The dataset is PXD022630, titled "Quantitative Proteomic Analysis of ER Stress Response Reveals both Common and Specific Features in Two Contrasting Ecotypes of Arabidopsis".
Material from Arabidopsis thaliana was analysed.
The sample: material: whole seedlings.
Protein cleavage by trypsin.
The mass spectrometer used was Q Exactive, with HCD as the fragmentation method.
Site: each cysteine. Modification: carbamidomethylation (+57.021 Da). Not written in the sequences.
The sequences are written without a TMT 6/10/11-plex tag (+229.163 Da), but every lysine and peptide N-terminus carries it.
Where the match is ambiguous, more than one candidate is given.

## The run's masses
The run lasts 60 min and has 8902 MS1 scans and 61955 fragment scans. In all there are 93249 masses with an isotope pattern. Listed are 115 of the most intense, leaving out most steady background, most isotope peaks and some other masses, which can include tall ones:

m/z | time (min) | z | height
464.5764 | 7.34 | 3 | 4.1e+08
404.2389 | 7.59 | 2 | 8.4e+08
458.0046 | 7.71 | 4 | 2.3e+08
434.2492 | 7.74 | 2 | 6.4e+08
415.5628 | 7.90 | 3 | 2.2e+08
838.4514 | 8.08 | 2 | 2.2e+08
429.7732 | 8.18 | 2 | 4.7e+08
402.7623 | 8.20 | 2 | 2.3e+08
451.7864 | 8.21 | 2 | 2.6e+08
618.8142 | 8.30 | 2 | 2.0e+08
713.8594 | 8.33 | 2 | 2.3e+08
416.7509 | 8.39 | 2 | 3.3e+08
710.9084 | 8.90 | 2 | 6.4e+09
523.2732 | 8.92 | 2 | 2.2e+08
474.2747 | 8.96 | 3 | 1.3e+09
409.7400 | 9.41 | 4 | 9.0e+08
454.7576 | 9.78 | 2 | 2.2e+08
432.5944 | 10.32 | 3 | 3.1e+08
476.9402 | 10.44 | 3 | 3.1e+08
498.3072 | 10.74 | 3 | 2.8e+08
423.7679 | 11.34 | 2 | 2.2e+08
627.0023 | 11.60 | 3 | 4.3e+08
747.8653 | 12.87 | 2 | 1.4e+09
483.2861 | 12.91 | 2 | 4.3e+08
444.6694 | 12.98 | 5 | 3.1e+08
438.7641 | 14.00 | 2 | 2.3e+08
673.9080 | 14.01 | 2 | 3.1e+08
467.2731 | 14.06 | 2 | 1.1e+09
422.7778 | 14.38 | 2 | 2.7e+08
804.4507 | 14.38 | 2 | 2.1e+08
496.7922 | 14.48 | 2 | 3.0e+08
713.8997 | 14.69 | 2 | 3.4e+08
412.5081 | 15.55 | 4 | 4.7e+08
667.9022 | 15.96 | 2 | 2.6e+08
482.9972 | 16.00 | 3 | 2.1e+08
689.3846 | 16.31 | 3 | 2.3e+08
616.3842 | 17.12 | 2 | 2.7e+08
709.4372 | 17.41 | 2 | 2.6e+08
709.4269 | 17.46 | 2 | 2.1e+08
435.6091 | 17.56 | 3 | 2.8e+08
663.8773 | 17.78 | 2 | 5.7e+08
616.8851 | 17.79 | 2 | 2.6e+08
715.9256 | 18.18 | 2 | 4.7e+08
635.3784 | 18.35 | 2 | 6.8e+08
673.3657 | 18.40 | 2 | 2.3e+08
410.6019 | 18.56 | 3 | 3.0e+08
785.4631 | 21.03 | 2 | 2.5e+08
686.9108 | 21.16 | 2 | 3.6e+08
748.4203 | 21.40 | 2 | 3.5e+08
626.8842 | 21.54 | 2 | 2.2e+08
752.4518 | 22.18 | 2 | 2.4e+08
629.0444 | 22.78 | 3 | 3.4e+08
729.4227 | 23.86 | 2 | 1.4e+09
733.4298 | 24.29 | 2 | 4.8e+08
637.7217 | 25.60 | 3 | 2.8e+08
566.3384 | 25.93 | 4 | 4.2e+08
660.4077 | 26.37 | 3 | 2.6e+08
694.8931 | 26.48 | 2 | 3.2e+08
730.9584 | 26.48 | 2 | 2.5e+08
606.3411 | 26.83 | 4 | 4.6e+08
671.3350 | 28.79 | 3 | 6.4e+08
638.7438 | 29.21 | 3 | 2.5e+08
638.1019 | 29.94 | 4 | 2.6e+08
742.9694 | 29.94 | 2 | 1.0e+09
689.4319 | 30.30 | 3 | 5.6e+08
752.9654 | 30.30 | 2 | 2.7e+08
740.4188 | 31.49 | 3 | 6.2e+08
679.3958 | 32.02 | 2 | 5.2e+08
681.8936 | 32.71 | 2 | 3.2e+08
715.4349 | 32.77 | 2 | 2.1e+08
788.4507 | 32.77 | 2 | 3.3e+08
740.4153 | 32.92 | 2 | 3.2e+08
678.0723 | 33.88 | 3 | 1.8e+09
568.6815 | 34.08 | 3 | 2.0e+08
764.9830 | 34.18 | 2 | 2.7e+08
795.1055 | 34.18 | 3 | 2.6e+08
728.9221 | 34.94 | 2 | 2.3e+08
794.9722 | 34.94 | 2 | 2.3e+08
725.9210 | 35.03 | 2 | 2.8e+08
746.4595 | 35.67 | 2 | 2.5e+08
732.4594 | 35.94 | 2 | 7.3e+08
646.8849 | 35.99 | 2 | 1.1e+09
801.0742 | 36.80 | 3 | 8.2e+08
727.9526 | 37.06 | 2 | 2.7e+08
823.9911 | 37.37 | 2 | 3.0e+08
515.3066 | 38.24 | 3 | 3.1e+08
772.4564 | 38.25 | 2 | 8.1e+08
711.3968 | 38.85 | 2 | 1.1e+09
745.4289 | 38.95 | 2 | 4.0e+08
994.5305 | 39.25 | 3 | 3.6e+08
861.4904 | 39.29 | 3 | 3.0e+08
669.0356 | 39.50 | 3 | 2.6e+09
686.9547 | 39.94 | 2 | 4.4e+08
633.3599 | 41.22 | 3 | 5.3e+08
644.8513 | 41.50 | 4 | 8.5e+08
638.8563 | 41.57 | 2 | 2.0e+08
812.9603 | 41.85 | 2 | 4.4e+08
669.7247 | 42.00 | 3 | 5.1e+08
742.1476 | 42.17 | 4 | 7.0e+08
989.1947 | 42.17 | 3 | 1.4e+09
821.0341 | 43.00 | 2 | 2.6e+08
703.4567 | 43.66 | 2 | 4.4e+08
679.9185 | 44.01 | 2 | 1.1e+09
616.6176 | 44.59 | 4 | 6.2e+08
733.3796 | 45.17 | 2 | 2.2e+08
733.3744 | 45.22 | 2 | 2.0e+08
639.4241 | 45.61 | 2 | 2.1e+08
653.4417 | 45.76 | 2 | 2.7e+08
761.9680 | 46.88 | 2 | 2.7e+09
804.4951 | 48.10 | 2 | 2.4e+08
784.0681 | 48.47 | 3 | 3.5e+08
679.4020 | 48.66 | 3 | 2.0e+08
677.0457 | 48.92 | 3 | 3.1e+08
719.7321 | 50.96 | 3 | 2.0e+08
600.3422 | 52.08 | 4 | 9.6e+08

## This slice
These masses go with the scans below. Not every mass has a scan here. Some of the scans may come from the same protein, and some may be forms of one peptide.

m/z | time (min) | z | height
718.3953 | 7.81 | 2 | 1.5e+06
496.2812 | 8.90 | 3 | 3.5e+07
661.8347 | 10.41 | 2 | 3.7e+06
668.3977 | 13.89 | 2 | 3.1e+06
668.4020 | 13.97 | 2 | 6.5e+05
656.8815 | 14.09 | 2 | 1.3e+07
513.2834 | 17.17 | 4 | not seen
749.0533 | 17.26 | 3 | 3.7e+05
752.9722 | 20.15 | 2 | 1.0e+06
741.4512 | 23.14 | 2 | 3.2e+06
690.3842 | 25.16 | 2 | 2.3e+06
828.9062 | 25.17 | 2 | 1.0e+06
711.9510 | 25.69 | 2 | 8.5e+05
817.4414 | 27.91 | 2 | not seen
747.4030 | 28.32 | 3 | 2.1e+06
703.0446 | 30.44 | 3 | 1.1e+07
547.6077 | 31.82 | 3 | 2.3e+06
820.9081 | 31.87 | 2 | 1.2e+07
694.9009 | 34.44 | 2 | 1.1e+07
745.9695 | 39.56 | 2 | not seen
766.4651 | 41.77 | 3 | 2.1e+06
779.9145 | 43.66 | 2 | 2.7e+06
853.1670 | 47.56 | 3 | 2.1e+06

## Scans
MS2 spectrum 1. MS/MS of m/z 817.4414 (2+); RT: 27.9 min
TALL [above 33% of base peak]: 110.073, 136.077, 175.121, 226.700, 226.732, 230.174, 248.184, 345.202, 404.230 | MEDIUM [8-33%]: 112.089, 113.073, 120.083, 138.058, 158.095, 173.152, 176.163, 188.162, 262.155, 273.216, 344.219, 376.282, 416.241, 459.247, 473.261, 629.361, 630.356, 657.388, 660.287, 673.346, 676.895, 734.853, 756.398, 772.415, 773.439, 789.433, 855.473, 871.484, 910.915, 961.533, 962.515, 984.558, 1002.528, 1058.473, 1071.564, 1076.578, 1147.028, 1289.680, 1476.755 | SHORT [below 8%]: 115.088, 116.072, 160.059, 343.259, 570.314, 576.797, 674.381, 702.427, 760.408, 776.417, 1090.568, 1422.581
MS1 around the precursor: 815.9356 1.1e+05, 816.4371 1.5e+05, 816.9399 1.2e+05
Peak identities:
112.09 → imm R-NH3
158.10 → y(1)-NH3
175.12 → y(1)
230.17 → intact tag
345.20 → b(1)
404.23 → y(4)
459.25 → b(2)
673.35 → b(4)
772.42 → b(5)
871.48 → b(6)
961.53 → y(9)
1289.68 → y(12)
Proposed peptide: N[+0.9840]NVDVVIMDTAGR 0.98
Source protein: Signal recognition particle subunit SRP54, chloroplastic (FFC, P37107)

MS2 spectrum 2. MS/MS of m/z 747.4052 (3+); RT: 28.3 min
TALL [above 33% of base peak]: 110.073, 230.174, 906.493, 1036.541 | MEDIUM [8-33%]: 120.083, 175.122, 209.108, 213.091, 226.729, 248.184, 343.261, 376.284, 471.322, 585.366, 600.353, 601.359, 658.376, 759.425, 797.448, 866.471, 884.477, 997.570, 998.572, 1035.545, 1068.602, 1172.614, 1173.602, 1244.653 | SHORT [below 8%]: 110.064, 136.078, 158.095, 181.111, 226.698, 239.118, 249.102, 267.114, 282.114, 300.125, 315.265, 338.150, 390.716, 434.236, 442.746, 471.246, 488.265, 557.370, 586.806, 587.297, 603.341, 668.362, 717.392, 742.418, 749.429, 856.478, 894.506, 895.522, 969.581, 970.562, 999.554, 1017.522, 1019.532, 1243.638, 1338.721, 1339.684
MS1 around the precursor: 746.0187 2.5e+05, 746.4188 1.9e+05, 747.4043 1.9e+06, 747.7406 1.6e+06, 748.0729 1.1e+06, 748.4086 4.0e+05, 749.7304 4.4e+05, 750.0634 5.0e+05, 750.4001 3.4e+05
Peak identities:
110.07 → imm H
120.08 → imm F
158.10 → y(1)-NH3
175.12 → y(1)
181.11 → internal-AH-CO
209.11 → internal-AH
213.09 → internal-PD
230.17 → intact tag
239.12 → internal-HE-CO
249.10 → internal-HE-H2O
267.11 → internal-HE
282.11 → internal-PDS-H2O
300.13 → internal-PDS
315.27 → a(1)
338.15 → internal-AHE
343.26 → b(1)
471.25 → y(4)-NH3
471.32 → b(2)
488.27 → y(4)
557.37 → a(3)
585.37 → b(3)
586.81 → y(10)^2
587.30 → y(10)^2 iso1
601.36 → y(5)
603.34 → b(9)^2
658.38 → y(6)
759.43 → y(7)
797.45 → b(5)
856.48 → a(6)
866.47 → b(6)-H2O
884.48 → b(6)
906.49 → y(8)
969.58 → a(7)
997.57 → b(7)
998.57 → b(7) iso1
1017.52 → y(9)-H2O
1035.55 → y(9)
1068.60 → b(8)
1172.61 → y(10)
1173.60 → y(10) iso1
1243.64 → y(11)
1244.65 → y(11) iso1
1338.72 → y(12)-H2O
1339.68 → y(12)-NH3
Proposed peptide: IQNPDSIAHEFTGLQANR 0.99
Source protein: Protein-tyrosine-phosphatase PTP1 (PTP1, O82656)

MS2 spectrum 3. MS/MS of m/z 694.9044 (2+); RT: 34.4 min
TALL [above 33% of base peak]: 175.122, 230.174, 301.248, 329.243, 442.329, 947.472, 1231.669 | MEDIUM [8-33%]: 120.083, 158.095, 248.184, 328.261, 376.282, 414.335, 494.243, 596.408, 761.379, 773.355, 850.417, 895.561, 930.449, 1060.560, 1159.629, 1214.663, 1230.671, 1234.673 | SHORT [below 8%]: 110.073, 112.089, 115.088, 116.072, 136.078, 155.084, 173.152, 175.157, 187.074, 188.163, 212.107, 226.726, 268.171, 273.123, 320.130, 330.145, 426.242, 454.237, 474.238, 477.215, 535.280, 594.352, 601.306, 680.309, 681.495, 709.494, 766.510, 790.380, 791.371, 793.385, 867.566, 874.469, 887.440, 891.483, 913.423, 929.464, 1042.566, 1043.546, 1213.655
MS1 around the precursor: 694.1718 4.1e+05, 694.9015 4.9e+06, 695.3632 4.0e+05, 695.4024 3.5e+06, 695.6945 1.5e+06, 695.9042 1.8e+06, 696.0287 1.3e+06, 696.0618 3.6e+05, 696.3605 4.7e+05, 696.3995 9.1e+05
Peak identities:
112.09 → imm R-NH3
120.08 → imm F
155.08 → internal-PG
158.10 → y(1)-NH3
175.12 → y(1)
187.07 → internal-GE
230.17 → intact tag
268.17 → internal-IPG
273.12 → y(2)-NH3
301.25 → a(1)
320.13 → internal-FGD
329.24 → b(1)
330.15 → y(3)-NH3
414.34 → a(2)
442.33 → b(2)
454.24 → internal-PGLGE
474.24 → y(9)^2
477.22 → y(4)-NH3
494.24 → y(4)
596.41 → b(4)
601.31 → internal-PGLGEF
680.31 → y(6)
681.50 → a(5)
709.49 → b(5)
766.51 → b(6)
793.39 → y(7)
850.42 → y(8)
867.57 → a(7)
895.56 → b(7)
929.46 → y(9)-H2O
930.45 → y(9)-NH3
947.47 → y(9)
1060.56 → y(10)
Proposed peptide: VIPGLGEFGDR 0.99
Source protein: Uridine/cytidine kinase UKL1, chloroplastic (UKL1, Q9FKS0) (or a close relative)

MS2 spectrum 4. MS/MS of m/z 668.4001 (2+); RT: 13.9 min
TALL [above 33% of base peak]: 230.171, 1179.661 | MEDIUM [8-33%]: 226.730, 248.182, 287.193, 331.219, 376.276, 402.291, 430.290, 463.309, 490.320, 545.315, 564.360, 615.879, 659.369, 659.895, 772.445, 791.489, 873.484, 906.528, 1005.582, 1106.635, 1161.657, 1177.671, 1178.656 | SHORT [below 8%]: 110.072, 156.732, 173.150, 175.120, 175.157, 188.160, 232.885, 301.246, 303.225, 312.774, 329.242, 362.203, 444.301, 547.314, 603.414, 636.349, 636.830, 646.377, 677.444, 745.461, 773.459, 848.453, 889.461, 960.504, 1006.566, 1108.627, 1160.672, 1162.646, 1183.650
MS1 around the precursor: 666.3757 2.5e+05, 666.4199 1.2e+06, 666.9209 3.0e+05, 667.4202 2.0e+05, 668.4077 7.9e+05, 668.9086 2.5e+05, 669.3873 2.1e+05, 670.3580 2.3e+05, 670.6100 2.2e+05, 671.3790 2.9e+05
Peak identities:
230.17 → intact tag
303.23 → a(1)
331.22 → b(1)
376.28 → y(1)
402.29 → a(2)
430.29 → b(2)
463.31 → y(2)
545.32 → b(3)
564.36 → y(3)
659.37 → b(4)
659.90 → precursor-NH3^2
677.44 → y(4)
772.45 → b(5)
773.46 → b(5) iso1
791.49 → y(5)
873.48 → b(6)
906.53 → y(6)
1005.58 → y(7)
Proposed peptide: TVDNLTSK 0.90
Source protein: U3 small nucleolar RNA-associated protein 18 homolog (At5g14050, Q9FMU5)

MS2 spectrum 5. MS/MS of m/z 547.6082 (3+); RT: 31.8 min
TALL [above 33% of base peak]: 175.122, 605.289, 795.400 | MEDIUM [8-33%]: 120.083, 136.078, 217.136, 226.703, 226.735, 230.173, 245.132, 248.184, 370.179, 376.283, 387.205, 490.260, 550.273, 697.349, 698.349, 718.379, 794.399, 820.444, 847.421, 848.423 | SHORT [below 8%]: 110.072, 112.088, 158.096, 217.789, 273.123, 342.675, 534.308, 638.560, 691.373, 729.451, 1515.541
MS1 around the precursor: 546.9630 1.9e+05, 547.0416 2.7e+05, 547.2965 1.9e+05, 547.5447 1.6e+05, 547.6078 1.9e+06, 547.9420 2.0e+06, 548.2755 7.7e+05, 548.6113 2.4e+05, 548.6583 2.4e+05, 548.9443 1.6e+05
Peak identities:
112.09 → imm R-NH3
120.08 → imm F
136.08 → imm Y
158.10 → y(1)-NH3
175.12 → y(1)
217.14 → internal-PF-CO
230.17 → intact tag
245.13 → internal-PF
273.12 → y(2)-NH3
370.18 → y(3)-NH3
387.21 → y(3)
490.26 → b(2)
550.27 → y(4)
605.29 → b(3)
697.35 → y(5)
718.38 → b(4)
794.40 → y(6)
847.42 → b(5)
Proposed peptide: MEDLEPFYPDR 0.99
Source protein: Signal recognition particle subunit SRP54, chloroplastic (FFC, P37107)

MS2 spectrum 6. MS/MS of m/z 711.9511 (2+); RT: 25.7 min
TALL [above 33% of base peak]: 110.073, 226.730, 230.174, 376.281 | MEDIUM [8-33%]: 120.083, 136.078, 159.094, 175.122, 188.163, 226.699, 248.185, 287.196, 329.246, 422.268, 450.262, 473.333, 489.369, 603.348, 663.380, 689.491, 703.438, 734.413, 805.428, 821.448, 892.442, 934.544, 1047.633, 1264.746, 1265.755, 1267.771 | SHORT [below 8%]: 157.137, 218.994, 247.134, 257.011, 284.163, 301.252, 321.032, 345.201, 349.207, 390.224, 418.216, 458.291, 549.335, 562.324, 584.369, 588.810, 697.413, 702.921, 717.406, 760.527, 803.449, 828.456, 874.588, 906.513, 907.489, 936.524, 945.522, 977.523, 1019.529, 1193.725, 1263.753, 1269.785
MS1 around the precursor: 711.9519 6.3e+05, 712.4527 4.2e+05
Peak identities:
136.08 → imm Y
230.17 → intact tag
287.20 → b(1)
376.28 → y(1)
422.27 → a(2)
450.26 → b(2)
489.37 → y(2)
549.34 → b(3)
663.38 → b(4)
689.49 → y(4)
703.44 → precursor-NH3^2
717.41 → b(5)-NH3
734.41 → b(5)
760.53 → y(5)
803.45 → b(6)-H2O
821.45 → b(6)
874.59 → y(6)
934.54 → b(7)
1047.63 → b(8)
Proposed peptide: GYVNASLIK 0.99
Source protein: Protein-tyrosine-phosphatase PTP1 (PTP1, O82656)

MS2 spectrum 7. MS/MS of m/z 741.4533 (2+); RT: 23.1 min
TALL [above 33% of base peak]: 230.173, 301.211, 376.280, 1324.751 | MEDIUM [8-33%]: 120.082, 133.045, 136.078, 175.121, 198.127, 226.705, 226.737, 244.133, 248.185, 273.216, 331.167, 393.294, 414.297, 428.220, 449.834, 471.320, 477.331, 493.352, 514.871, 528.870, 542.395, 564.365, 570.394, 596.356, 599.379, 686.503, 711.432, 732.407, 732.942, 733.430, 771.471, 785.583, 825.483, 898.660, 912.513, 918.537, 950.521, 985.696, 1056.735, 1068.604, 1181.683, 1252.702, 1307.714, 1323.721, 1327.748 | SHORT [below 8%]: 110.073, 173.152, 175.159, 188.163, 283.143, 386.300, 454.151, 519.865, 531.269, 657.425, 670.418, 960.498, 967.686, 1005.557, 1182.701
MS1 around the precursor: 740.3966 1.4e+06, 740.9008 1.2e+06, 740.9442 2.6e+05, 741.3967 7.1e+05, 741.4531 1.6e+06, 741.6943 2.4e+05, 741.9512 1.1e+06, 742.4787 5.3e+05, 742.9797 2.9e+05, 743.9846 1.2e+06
Peak identities:
120.08 → imm F
230.17 → intact tag
244.13 → internal-GVS
273.22 → a(1)
301.21 → b(1)
376.28 → y(1)
386.30 → a(2)
414.30 → b(2)
471.32 → b(3)
477.33 → y(2)
542.40 → a(4)
564.37 → y(3)
570.39 → b(4)
657.43 → b(5)
711.43 → y(4)
732.94 → precursor-NH3^2
771.47 → b(6)
825.48 → y(5)
912.51 → y(6)
918.54 → b(7)
1005.56 → b(8)
1068.60 → y(8)
1181.68 → y(9)
1182.70 → y(9) iso1
Proposed peptide: AIGVSNFSTK 0.99
Source protein: Aldo-keto reductase family 4 member C11 (AKR4C11, Q9M338) (or a close relative)

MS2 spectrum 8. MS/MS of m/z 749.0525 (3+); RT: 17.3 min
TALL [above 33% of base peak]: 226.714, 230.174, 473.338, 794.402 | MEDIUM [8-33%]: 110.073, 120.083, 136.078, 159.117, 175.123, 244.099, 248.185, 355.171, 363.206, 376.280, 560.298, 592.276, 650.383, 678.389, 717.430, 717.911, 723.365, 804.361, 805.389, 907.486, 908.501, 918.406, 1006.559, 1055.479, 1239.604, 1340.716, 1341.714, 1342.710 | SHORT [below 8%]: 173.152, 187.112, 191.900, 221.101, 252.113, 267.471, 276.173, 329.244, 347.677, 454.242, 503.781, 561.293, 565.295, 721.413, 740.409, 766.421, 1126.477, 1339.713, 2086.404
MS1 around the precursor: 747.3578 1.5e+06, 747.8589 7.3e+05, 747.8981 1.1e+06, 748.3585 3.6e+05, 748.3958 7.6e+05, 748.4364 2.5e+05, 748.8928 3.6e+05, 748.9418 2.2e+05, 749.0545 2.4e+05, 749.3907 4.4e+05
Peak identities:
110.07 → imm H
136.08 → imm Y
175.12 → y(1)
230.17 → intact tag
363.21 → y(3)
560.30 → b(4)
561.29 → b(4) iso1
592.28 → y(5)
723.37 → b(5)
794.40 → b(6)
804.36 → y(7)
907.49 → b(7)
908.50 → b(7) iso1
918.41 → y(8)
1006.56 → b(8)
1055.48 → y(9)
1239.60 → y(11)
Proposed peptide: ASGDYAIVIAHNPDNDTSR 0.99
Source protein: Large ribosomal subunit protein uL2x (RPL8C, Q42064)

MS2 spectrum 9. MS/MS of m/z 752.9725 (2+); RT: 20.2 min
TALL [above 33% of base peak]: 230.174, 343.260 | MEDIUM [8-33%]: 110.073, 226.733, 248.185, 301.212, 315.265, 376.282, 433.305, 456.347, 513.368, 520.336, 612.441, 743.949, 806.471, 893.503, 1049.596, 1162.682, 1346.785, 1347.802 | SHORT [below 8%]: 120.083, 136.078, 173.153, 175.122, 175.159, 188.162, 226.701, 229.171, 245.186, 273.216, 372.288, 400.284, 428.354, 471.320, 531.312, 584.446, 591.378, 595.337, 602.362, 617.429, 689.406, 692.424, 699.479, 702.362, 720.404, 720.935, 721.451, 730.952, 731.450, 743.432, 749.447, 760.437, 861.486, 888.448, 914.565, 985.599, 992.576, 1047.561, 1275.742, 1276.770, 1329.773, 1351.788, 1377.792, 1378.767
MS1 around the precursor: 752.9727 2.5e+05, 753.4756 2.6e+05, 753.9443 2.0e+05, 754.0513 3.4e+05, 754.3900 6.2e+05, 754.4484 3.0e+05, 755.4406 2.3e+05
Peak identities:
230.17 → intact tag
315.27 → a(1)
343.26 → b(1)
376.28 → y(1)
428.35 → a(2)
433.31 → y(2)
456.35 → b(2)
513.37 → b(3)
520.34 → y(3)
584.45 → a(4)
591.38 → y(4)
612.44 → b(4)
692.42 → y(5)
699.48 → b(5)
749.45 → y(6)
806.47 → y(7)
893.50 → y(8)
914.57 → b(8)
985.60 → b(9)
992.58 → y(9)
1049.60 → y(10)
1162.68 → y(11)
Proposed peptide: IIGVSGGTASGK 0.99
Source protein: Uridine/cytidine kinase UKL1, chloroplastic (UKL1, Q9FKS0)

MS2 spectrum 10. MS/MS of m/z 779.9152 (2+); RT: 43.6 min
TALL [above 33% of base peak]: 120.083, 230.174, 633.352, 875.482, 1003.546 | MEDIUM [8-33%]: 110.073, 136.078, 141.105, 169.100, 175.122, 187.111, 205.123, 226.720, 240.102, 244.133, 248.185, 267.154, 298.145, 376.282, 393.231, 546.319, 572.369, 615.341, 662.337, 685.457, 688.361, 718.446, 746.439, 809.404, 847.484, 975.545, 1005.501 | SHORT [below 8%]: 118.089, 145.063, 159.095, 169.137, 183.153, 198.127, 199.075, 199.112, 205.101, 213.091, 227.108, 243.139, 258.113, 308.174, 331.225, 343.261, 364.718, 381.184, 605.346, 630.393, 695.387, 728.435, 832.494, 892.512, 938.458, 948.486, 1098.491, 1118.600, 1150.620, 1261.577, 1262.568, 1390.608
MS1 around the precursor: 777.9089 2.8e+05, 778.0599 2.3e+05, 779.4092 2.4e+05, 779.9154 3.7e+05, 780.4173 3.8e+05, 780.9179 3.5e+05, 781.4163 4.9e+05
Peak identities:
118.09 → y(1)
120.08 → imm F
145.06 → internal-GS
187.11 → y(2)-H2O
205.10 → internal-FG
205.12 → y(2)
230.17 → intact tag
240.10 → internal-EQ-H2O
243.14 → internal-IE
244.13 → y(3)-H2O
258.11 → internal-EQ
331.23 → b(1)
546.32 → b(3)
615.34 → b(4)-H2O
633.35 → b(4)
718.45 → a(5)
728.44 → b(5)-H2O
746.44 → b(5)
847.48 → a(6)
875.48 → b(6)
975.55 → a(7)
1003.55 → b(7)
1150.62 → b(8)
Proposed peptide: TSQSIEQFFGSV 0.99
Source protein: Peroxisome biogenesis protein 22 (PEX22, Q9LSX7)

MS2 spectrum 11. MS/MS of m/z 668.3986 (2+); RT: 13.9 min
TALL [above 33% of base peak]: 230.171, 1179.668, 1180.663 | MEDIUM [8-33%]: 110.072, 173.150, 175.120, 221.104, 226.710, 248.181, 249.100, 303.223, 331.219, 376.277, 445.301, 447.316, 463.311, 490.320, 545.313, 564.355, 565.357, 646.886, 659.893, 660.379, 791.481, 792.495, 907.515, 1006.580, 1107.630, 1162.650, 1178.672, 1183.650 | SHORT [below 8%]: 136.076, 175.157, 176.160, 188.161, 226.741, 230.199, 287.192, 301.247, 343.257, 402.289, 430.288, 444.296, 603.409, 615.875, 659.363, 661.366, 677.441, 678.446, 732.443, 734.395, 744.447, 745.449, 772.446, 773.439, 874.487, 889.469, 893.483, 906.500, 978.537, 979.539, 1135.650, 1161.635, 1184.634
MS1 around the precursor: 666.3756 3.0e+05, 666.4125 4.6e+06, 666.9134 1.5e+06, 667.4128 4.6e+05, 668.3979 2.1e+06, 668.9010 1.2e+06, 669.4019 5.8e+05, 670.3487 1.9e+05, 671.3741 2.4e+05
Same precursor as scan 4 and at about the same time. The peaks in common include scan 4's b(3), b(4), b(5), y(1), y(2), y(3), y(4) and y(5).
Peak identities:
230.17 → intact tag
303.22 → a(1)
331.22 → b(1)
376.28 → y(1)
402.29 → a(2)
430.29 → b(2)
445.30 → y(2)-H2O
463.31 → y(2)
545.31 → b(3)
564.36 → y(3)
659.36 → b(4)
659.89 → precursor-NH3^2
677.44 → y(4)
744.45 → a(5)
772.45 → b(5)
773.44 → b(5) iso1
791.48 → y(5)
889.47 → y(6)-NH3
906.50 → y(6)
Proposed peptide: TVDNLTSK 0.90
Source protein: U3 small nucleolar RNA-associated protein 18 homolog (At5g14050, Q9FMU5)

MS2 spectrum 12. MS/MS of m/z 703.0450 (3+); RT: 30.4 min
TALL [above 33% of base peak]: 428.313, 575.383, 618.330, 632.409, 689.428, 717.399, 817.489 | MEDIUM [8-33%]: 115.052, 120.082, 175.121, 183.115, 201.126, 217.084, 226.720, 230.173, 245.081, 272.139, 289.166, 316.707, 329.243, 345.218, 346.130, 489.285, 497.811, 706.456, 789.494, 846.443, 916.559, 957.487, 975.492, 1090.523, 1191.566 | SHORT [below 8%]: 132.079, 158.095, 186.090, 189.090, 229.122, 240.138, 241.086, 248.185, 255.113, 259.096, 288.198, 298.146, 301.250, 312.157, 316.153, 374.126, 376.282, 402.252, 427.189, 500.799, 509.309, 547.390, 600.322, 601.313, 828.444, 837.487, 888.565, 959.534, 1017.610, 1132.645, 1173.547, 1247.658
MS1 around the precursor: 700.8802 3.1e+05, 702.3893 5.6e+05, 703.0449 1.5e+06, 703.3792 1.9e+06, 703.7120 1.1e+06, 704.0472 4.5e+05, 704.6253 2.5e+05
Peak identities:
115.05 → internal-GG
120.08 → imm F
158.10 → y(1)-NH3
175.12 → y(1)
183.12 → internal-VT-H2O
186.09 → internal-GQ
189.09 → internal-TD-CO
201.13 → internal-VT
217.08 → internal-TD
229.12 → internal-EV
230.17 → intact tag
241.09 → internal-EE-H2O
245.08 → internal-DE
259.10 → internal-EE
272.14 → y(2)-NH3
289.17 → y(2)
298.15 → internal-VTD-H2O
301.25 → a(1)
316.15 → internal-VTD
329.24 → b(1)
346.13 → internal-TDE
374.13 → internal-DEE
402.25 → y(3)
428.31 → b(2)
489.29 → y(4)
547.39 → a(3)
575.38 → b(3)
600.32 → y(5)-H2O
618.33 → y(5)
632.41 → b(4)
689.43 → b(5)
717.40 → y(6)
789.49 → a(6)
817.49 → b(6)
846.44 → y(7)
888.57 → a(7)
916.56 → b(7)
975.49 → y(8)
1017.61 → b(8)
1090.52 → y(9)
1132.65 → b(9)
1173.55 → y(10)-H2O
1191.57 → y(10)
Proposed peptide: VVFGGQVTDEEVESLNR 0.99
Source protein: N-lysine methyltransferase (At1g78150, F4IA48)

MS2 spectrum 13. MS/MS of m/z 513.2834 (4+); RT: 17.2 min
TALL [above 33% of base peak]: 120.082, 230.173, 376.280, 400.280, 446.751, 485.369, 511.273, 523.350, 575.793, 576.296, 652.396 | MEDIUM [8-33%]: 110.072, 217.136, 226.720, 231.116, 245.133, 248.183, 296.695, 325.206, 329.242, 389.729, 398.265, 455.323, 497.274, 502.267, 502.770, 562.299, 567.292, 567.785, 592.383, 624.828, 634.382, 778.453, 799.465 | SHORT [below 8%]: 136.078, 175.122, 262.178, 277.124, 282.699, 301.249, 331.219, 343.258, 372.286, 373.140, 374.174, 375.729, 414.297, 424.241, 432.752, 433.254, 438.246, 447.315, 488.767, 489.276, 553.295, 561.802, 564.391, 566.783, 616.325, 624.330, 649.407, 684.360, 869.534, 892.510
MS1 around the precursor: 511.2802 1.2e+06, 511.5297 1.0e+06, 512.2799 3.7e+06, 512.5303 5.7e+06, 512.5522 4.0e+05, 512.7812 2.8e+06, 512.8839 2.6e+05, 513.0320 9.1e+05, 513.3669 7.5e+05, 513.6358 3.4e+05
Peak identities: none made
Proposed peptide: unassigned

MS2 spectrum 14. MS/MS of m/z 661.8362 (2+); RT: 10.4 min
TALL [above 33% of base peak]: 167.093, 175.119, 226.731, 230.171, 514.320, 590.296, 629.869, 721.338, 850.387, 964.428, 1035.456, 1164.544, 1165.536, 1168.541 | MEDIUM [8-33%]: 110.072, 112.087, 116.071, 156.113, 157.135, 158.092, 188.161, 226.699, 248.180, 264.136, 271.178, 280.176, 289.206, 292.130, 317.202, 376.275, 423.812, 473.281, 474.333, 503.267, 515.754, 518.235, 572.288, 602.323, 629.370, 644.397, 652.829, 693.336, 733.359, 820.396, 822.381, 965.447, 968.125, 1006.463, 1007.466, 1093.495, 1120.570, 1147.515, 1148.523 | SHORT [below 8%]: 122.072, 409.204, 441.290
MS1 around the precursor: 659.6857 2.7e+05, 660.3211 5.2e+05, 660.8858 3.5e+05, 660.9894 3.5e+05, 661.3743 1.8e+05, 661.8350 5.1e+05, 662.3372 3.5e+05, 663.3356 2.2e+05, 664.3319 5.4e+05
Peak identities:
112.09 → imm R-NH3
158.09 → y(1)-NH3
175.12 → y(1)
230.17 → intact tag
271.18 → y(2)-NH3
289.21 → a(1)
317.20 → b(1)
473.28 → y(4)
503.27 → b(3)
572.29 → b(4)-H2O
590.30 → b(4)
602.32 → y(5)
652.83 → precursor-H2O^2
693.34 → a(5)
721.34 → b(5)
733.36 → y(6)
820.40 → y(7)
822.38 → a(6)
850.39 → b(6)
964.43 → b(7)
965.45 → b(7) iso1
1006.46 → y(9)
1007.47 → a(8)
1035.46 → b(8)
1148.52 → b(9)
Proposed peptide: SGESMENALR 0.99
Source protein: Uridine/cytidine kinase UKL1, chloroplastic (UKL1, Q9FKS0) (or a close relative)

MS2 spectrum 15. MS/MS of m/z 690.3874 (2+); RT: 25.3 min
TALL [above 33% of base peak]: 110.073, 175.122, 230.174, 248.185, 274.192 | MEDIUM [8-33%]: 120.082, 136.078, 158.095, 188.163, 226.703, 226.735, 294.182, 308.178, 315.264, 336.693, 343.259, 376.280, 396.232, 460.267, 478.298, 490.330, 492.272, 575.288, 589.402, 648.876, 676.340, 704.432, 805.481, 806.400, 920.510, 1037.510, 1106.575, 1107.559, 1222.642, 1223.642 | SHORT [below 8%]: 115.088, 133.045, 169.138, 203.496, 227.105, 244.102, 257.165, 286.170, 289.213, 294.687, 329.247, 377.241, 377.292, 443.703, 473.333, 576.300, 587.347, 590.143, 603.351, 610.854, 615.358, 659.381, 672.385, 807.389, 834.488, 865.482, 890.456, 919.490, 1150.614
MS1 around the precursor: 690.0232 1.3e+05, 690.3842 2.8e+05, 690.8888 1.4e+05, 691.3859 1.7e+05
Peak identities:
120.08 → imm F
158.10 → y(1)-NH3
175.12 → y(1)
230.17 → intact tag
257.17 → y(2)-NH3
274.19 → y(2)
315.26 → a(1)
343.26 → b(1)
460.27 → y(4)
490.33 → b(2)
575.29 → y(5)
589.40 → b(3)
676.34 → y(6)
704.43 → b(4)
805.48 → b(5)
920.51 → b(6)
1037.51 → y(9)
1106.58 → b(8)
Proposed peptide: IFVDTDADVR 0.99
Source protein: Uridine/cytidine kinase UKL1, chloroplastic (UKL1, Q9FKS0) (or a close relative)

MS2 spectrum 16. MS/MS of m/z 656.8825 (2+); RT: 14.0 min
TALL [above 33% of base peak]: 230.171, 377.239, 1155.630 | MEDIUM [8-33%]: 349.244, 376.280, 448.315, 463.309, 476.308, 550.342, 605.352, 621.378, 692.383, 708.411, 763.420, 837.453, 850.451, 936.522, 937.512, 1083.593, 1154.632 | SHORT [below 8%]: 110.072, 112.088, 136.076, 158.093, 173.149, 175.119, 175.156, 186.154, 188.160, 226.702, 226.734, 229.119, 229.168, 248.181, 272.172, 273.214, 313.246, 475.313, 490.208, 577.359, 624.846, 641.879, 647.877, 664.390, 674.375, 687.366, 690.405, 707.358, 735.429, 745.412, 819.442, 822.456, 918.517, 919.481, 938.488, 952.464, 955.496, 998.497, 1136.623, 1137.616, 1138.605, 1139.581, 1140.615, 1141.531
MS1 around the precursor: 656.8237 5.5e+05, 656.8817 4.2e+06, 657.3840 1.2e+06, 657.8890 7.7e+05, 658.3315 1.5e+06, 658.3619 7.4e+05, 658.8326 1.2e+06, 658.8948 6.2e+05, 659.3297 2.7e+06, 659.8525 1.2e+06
Peak identities:
229.12 → internal-VE
230.17 → intact tag
349.24 → a(1)
376.28 → y(1)
377.24 → b(1)
448.32 → a(2)
463.31 → y(2)
476.31 → b(2)
550.34 → y(3)
577.36 → a(3)
605.35 → b(3)
621.38 → y(4)
647.88 → precursor-H2O^2
664.39 → a(4)
674.38 → b(4)-H2O
690.41 → y(5)-H2O
692.38 → b(4)
708.41 → y(5)
735.43 → a(5)
745.41 → b(5)-H2O
763.42 → b(5)
819.44 → y(6)-H2O
822.46 → a(6)
837.45 → y(6)
850.45 → b(6)
918.52 → y(7)-H2O
919.48 → b(7)-H2O
936.52 → y(7)
937.51 → y(7) iso1
Proposed peptide: FVESASSK 0.90
Source protein: Signal recognition particle subunit SRP54, chloroplastic (FFC, P37107)

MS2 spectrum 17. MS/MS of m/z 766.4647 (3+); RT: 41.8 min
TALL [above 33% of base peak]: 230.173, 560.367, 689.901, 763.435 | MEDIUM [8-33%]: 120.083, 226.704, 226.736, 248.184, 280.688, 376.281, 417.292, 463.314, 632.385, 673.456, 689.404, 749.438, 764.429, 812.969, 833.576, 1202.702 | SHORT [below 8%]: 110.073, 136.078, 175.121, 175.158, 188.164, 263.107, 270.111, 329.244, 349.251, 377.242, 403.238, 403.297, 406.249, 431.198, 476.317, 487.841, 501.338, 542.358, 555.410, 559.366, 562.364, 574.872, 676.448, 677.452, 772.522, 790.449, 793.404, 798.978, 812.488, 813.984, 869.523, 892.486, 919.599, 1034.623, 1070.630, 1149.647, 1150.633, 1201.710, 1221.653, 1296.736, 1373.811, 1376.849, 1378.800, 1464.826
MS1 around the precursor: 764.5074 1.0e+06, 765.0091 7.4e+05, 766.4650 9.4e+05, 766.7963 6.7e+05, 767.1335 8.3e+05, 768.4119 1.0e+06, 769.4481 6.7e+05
Peak identities:
120.08 → imm F
230.17 → intact tag
263.11 → internal-FD
280.69 → y(3)^2
349.25 → a(1)
376.28 → y(1)
377.24 → b(1)
417.29 → b(3)^2
431.20 → internal-PAFD
463.31 → y(2)
476.32 → b(2)
501.34 → b(5)^2
542.36 → y(3)-H2O
560.37 → y(3)
574.87 → b(6)^2
632.39 → b(7)^2
673.46 → y(4)
689.90 → b(8)^2
763.44 → b(9)^2
772.52 → y(5)
812.97 → b(10)^2
833.58 → b(3)
869.52 → b(11)^2
919.60 → y(6)
1034.62 → y(7)
1149.65 → y(8)
1150.63 → y(8) iso1
1296.74 → y(9)
1378.80 → b(8)
1464.83 → y(11)
Proposed peptide: FVKPAFDDFVLPSK 0.99
Source protein: Uridine/cytidine kinase UKL1, chloroplastic (UKL1, Q9FKS0) (or a close relative)

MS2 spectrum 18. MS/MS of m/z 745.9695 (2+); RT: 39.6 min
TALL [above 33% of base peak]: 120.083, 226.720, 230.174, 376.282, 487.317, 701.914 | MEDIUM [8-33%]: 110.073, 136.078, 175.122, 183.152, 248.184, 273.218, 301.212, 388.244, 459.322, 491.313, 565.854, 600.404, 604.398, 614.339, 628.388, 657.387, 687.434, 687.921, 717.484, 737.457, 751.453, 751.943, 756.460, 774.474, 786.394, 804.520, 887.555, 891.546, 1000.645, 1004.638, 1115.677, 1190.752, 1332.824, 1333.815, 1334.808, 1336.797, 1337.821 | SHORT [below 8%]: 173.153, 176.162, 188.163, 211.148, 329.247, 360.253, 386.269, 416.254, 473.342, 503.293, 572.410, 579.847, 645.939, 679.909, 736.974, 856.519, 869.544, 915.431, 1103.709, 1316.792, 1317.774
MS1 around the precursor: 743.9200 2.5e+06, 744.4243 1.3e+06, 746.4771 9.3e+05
Peak identities:
230.17 → intact tag
273.22 → a(1)
301.21 → b(1)
360.25 → a(2)
376.28 → y(1)
388.24 → b(2)
459.32 → a(3)
487.32 → b(3)
491.31 → y(2)
572.41 → a(4)
600.40 → b(4)
604.40 → y(3)
687.43 → b(5)
717.48 → y(4)
736.97 → precursor-H2O^2
737.46 → precursor-NH3^2
756.46 → b(6)-H2O
774.47 → b(6)
804.52 → y(5)
869.54 → b(7)-H2O
887.56 → b(7)
891.55 → y(6)
1000.65 → b(8)
1004.64 → y(7)
1103.71 → y(8)
1115.68 → b(9)
1190.75 → y(9)
Proposed peptide: ASVISSLLDK 0.99
Source protein: Desiccation-related protein At2g46140 (At2g46140, O82355)

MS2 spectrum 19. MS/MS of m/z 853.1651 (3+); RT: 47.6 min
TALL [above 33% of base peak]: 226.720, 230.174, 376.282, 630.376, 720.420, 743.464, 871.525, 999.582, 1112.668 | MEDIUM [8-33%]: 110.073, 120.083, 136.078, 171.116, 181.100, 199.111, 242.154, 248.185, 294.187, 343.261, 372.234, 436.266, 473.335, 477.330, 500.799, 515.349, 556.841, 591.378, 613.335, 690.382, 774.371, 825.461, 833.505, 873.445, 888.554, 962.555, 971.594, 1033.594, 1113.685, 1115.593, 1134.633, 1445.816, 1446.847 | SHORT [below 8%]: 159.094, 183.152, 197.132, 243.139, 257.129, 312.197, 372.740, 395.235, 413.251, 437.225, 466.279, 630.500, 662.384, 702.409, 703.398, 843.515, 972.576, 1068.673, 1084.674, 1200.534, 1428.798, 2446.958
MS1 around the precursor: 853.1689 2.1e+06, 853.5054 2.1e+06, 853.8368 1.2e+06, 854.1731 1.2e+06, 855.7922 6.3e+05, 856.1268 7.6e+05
Peak identities:
171.12 → internal-PT-CO
181.10 → internal-PT-H2O
199.11 → internal-PT
230.17 → intact tag
242.15 → internal-LQ
243.14 → internal-EI
257.13 → internal-QQ
294.19 → internal-IPT-H2O
312.20 → internal-IPT
343.26 → b(1)
376.28 → y(1)
413.25 → internal-PTLT
477.33 → y(2)
515.35 → b(3)
591.38 → y(3)
613.34 → internal-PTLTAE
630.38 → b(4)
702.41 → y(4)-H2O
703.40 → y(4)-NH3
720.42 → y(4)
743.46 → b(5)
833.51 → y(5)
871.53 → b(6)
962.56 → y(6)
971.59 → a(7)
999.58 → b(7)
1033.59 → y(7)
1084.67 → a(8)
1112.67 → b(8)
1113.69 → b(8) iso1
1134.63 → y(8)
1428.80 → y(11)-NH3
1445.82 → y(11)
Proposed peptide: LTADLQQIPTLTAEIENTK 0.99
Source protein: Protein FLX-like 1 (FLXL1, Q93V84)

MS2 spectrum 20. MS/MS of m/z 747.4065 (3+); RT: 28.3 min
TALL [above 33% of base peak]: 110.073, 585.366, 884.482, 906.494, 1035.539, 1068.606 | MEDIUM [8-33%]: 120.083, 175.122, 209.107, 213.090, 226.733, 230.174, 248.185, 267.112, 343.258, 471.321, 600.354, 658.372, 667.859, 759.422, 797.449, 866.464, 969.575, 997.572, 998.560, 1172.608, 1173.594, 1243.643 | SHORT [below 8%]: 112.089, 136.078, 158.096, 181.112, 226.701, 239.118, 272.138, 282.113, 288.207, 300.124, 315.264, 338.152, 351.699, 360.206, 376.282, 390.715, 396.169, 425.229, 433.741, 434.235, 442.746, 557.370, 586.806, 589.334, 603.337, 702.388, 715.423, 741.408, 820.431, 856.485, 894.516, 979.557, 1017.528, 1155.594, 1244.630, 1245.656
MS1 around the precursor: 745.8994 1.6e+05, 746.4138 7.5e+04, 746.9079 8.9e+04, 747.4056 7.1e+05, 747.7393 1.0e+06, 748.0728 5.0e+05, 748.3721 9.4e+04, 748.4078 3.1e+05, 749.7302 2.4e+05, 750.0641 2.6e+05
Same precursor as scan 2 and at about the same time. Shared peaks include scan 2's y(1), y(6), y(7), y(8), y(9), y(10), y(10)^2 and y(11).
Peak identities:
110.07 → imm H
112.09 → imm R-NH3
120.08 → imm F
158.10 → y(1)-NH3
175.12 → y(1)
181.11 → internal-AH-CO
209.11 → internal-AH
213.09 → internal-PD
230.17 → intact tag
239.12 → internal-HE-CO
267.11 → internal-HE
272.14 → y(2)-NH3
282.11 → internal-PDS-H2O
300.12 → internal-PDS
315.26 → a(1)
338.15 → internal-AHE
343.26 → b(1)
360.21 → y(3)
471.32 → b(2)
557.37 → a(3)
585.37 → b(3)
586.81 → y(10)^2
603.34 → b(9)^2
658.37 → y(6)
667.86 → b(10)^2
759.42 → y(7)
797.45 → b(5)
820.43 → b(13)^2
856.49 → a(6)
866.46 → b(6)-H2O
884.48 → b(6)
906.49 → y(8)
969.58 → a(7)
979.56 → b(7)-H2O
997.57 → b(7)
998.56 → b(7) iso1
1017.53 → y(9)-H2O
1035.54 → y(9)
1068.61 → b(8)
1172.61 → y(10)
1173.59 → y(10) iso1
1243.64 → y(11)
1244.63 → y(11) iso1
Proposed peptide: IQNPDSIAHEFTGLQANR 0.99
Source protein: Protein-tyrosine-phosphatase PTP1 (PTP1, O82656)

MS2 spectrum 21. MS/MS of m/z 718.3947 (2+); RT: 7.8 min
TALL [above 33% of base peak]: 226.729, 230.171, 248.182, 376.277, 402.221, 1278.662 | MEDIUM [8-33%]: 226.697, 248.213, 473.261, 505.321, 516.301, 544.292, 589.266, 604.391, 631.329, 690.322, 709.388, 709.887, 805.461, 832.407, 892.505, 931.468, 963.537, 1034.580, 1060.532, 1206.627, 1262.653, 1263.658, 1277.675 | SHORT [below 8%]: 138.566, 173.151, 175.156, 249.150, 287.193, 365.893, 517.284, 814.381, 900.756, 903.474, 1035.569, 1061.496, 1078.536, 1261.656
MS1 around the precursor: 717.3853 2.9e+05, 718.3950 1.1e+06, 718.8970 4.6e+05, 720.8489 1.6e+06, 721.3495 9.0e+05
Peak identities:
230.17 → intact tag
287.19 → b(1)
376.28 → y(1)
402.22 → b(2)
473.26 → b(3)
505.32 → y(2)
516.30 → a(4)
544.29 → b(4)
604.39 → y(3)
631.33 → b(5)
709.39 → precursor-H2O^2
709.89 → precursor-NH3^2
805.46 → y(5)
814.38 → b(7)-H2O
832.41 → b(7)
892.51 → y(6)
903.47 → a(8)
931.47 → b(8)
963.54 → y(7)
1034.58 → y(8)
1035.57 → y(8) iso1
1060.53 → b(9)
Proposed peptide: GDAASSNVEK 0.90
Source protein: N-lysine methyltransferase (At1g78150, F4IA48)

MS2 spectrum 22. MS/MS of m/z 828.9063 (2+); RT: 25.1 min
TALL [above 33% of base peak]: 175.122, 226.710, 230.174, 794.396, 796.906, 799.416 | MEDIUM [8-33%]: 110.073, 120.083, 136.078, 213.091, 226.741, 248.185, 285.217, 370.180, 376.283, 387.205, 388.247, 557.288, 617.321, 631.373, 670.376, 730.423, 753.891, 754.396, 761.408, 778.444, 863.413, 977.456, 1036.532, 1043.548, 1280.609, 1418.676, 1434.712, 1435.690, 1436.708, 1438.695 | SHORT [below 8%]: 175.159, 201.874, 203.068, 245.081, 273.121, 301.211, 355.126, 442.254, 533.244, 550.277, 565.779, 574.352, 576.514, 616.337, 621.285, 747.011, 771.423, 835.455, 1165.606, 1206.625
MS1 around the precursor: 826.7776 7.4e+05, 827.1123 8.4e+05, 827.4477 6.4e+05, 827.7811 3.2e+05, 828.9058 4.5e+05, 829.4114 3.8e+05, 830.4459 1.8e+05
Against scan 5, the neutral mass is about 16.00 Da heavier. The peaks in common include scan 5's y(1), y(3), y(4) and y(6). Moved by the same mass: scan 5's b(3) to 621.29, b(5) to 863.41.
Peak identities:
120.08 → imm F
136.08 → imm Y
175.12 → y(1)
230.17 → intact tag
273.12 → y(2)-NH3
370.18 → y(3)-NH3
387.21 → y(3)
442.25 → b(2)-CH4SO
533.24 → y(4)-NH3
550.28 → y(4)
557.29 → b(3)-CH4SO
621.29 → b(3)
670.38 → b(4)-CH4SO
794.40 → y(6)
796.91 → precursor-CH4SO^2
799.42 → b(5)-CH4SO
863.41 → b(5)
1036.53 → y(8)
1043.55 → b(7)-CH4SO
1280.61 → y(10)
1418.68 → b(10)-CH4SO
Proposed peptide: M[+15.9949]EDLEPFYPDR 0.99
Source protein: Signal recognition particle subunit SRP54, chloroplastic (FFC, P37107)

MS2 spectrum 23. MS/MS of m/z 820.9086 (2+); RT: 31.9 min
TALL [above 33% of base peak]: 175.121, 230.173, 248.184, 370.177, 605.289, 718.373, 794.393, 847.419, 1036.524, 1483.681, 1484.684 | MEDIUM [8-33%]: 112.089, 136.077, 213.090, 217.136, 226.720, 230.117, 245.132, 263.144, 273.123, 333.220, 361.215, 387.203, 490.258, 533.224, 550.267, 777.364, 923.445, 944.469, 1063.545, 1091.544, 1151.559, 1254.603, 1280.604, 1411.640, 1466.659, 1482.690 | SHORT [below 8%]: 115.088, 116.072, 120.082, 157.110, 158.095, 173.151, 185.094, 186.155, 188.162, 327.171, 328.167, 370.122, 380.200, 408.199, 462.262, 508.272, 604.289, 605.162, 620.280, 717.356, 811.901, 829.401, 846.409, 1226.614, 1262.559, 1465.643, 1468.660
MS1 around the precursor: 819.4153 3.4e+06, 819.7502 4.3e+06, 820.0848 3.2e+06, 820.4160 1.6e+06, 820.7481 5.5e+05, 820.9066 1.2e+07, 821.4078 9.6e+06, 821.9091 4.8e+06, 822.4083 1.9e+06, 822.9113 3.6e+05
The same neutral mass as scan 5, at another charge and at about the same time. Shared peaks include scan 5's b(2), b(3), b(4), b(5), y(1), y(3), y(4) and y(6).
Peak identities:
112.09 → imm R-NH3
120.08 → imm F
136.08 → imm Y
157.11 → y(1)-H2O
158.10 → y(1)-NH3
175.12 → y(1)
185.09 → internal-PD-CO
213.09 → internal-PD
217.14 → internal-PF-CO
230.17 → intact tag
245.13 → internal-PF
273.12 → y(2)-NH3
333.22 → a(1)
361.22 → b(1)
370.18 → y(3)-NH3
387.20 → y(3)
408.20 → internal-PFY
462.26 → a(2)
490.26 → b(2)
550.27 → y(4)
605.29 → b(3)
620.28 → internal-PFYPD
718.37 → b(4)
777.36 → y(6)-NH3
794.39 → y(6)
811.90 → precursor-H2O^2
829.40 → b(5)-H2O
847.42 → b(5)
923.45 → y(7)
944.47 → b(6)
1036.52 → y(8)
1063.55 → a(7)
1091.54 → b(7)
1151.56 → y(9)
1226.61 → a(8)
1254.60 → b(8)
1280.60 → y(10)
Proposed peptide: MEDLEPFYPDR 0.99
Source protein: Signal recognition particle subunit SRP54, chloroplastic (FFC, P37107)

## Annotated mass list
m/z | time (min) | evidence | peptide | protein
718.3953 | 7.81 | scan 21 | GDAASSNVEK | N-lysine methyltransferase (F4IA48)
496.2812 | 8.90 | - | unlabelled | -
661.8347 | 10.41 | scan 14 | SGESMENALR | UKL1 (or a close relative)
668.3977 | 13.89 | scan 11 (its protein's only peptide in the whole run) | TVDNLTSK | At5g14050 (rests on one peptide)
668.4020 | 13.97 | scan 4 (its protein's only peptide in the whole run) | TVDNLTSK | At5g14050 (rests on one peptide)
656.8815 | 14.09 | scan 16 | FVESASSK | FFC
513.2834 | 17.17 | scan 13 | unlabelled | -
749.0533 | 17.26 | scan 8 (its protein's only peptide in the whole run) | ASGDYAIVIAHNPDNDTSR | RPL8C (rests on one peptide)
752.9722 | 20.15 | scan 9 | IIGVSGGTASGK | UKL1
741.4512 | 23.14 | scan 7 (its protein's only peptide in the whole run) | AIGVSNFSTK | AKR4C11 (or a close relative) (rests on one peptide)
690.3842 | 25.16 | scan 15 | IFVDTDADVR | UKL1 (or a close relative)
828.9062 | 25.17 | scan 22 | M[+15.9949]EDLEPFYPDR | FFC
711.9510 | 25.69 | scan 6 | GYVNASLIK | PTP1
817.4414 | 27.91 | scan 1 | N[+0.9840]NVDVVIMDTAGR | FFC
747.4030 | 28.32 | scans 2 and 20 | IQNPDSIAHEFTGLQANR | PTP1
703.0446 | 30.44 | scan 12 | VVFGGQVTDEEVESLNR | N-lysine methyltransferase (F4IA48)
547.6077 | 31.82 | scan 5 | MEDLEPFYPDR | FFC
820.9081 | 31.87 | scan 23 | MEDLEPFYPDR | FFC
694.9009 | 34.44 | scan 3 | VIPGLGEFGDR | UKL1 (or a close relative)
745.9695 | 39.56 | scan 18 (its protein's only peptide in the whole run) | ASVISSLLDK | At2g46140 (rests on one peptide)
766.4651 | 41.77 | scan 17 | FVKPAFDDFVLPSK | UKL1 (or a close relative)
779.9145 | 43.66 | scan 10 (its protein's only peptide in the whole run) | TSQSIEQFFGSV | PEX22 (rests on one peptide)
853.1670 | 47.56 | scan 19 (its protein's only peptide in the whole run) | LTADLQQIPTLTAEIENTK | FLXL1 (rests on one peptide)

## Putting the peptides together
- Scans 1, 5, 16, 22 and 23: 3 peptides of Signal recognition particle subunit SRP54, chloroplastic (FFC, P37107). These scans cover residues 257-269, 354-364 and 547-554 of its 564 residues.
- Scans 2, 6 and 20: 2 peptides of Protein-tyrosine-phosphatase PTP1 (PTP1, O82656). These scans cover residues 52-69 and 116-124 of its 340 residues.
- Scans 3, 9, 14, 15 and 17: 5 peptides of Uridine/cytidine kinase UKL1, chloroplastic (UKL1, Q9FKS0). These scans cover residues 64-75, 187-196, 222-235, 352-361 and 467-477 of its 486 residues. 4 of the peptides could also come from a close relative.
- Scans 12 and 21: 2 peptides of N-lysine methyltransferase (At1g78150, F4IA48). These scans cover residues 49-65 and 251-260 of its 303 residues.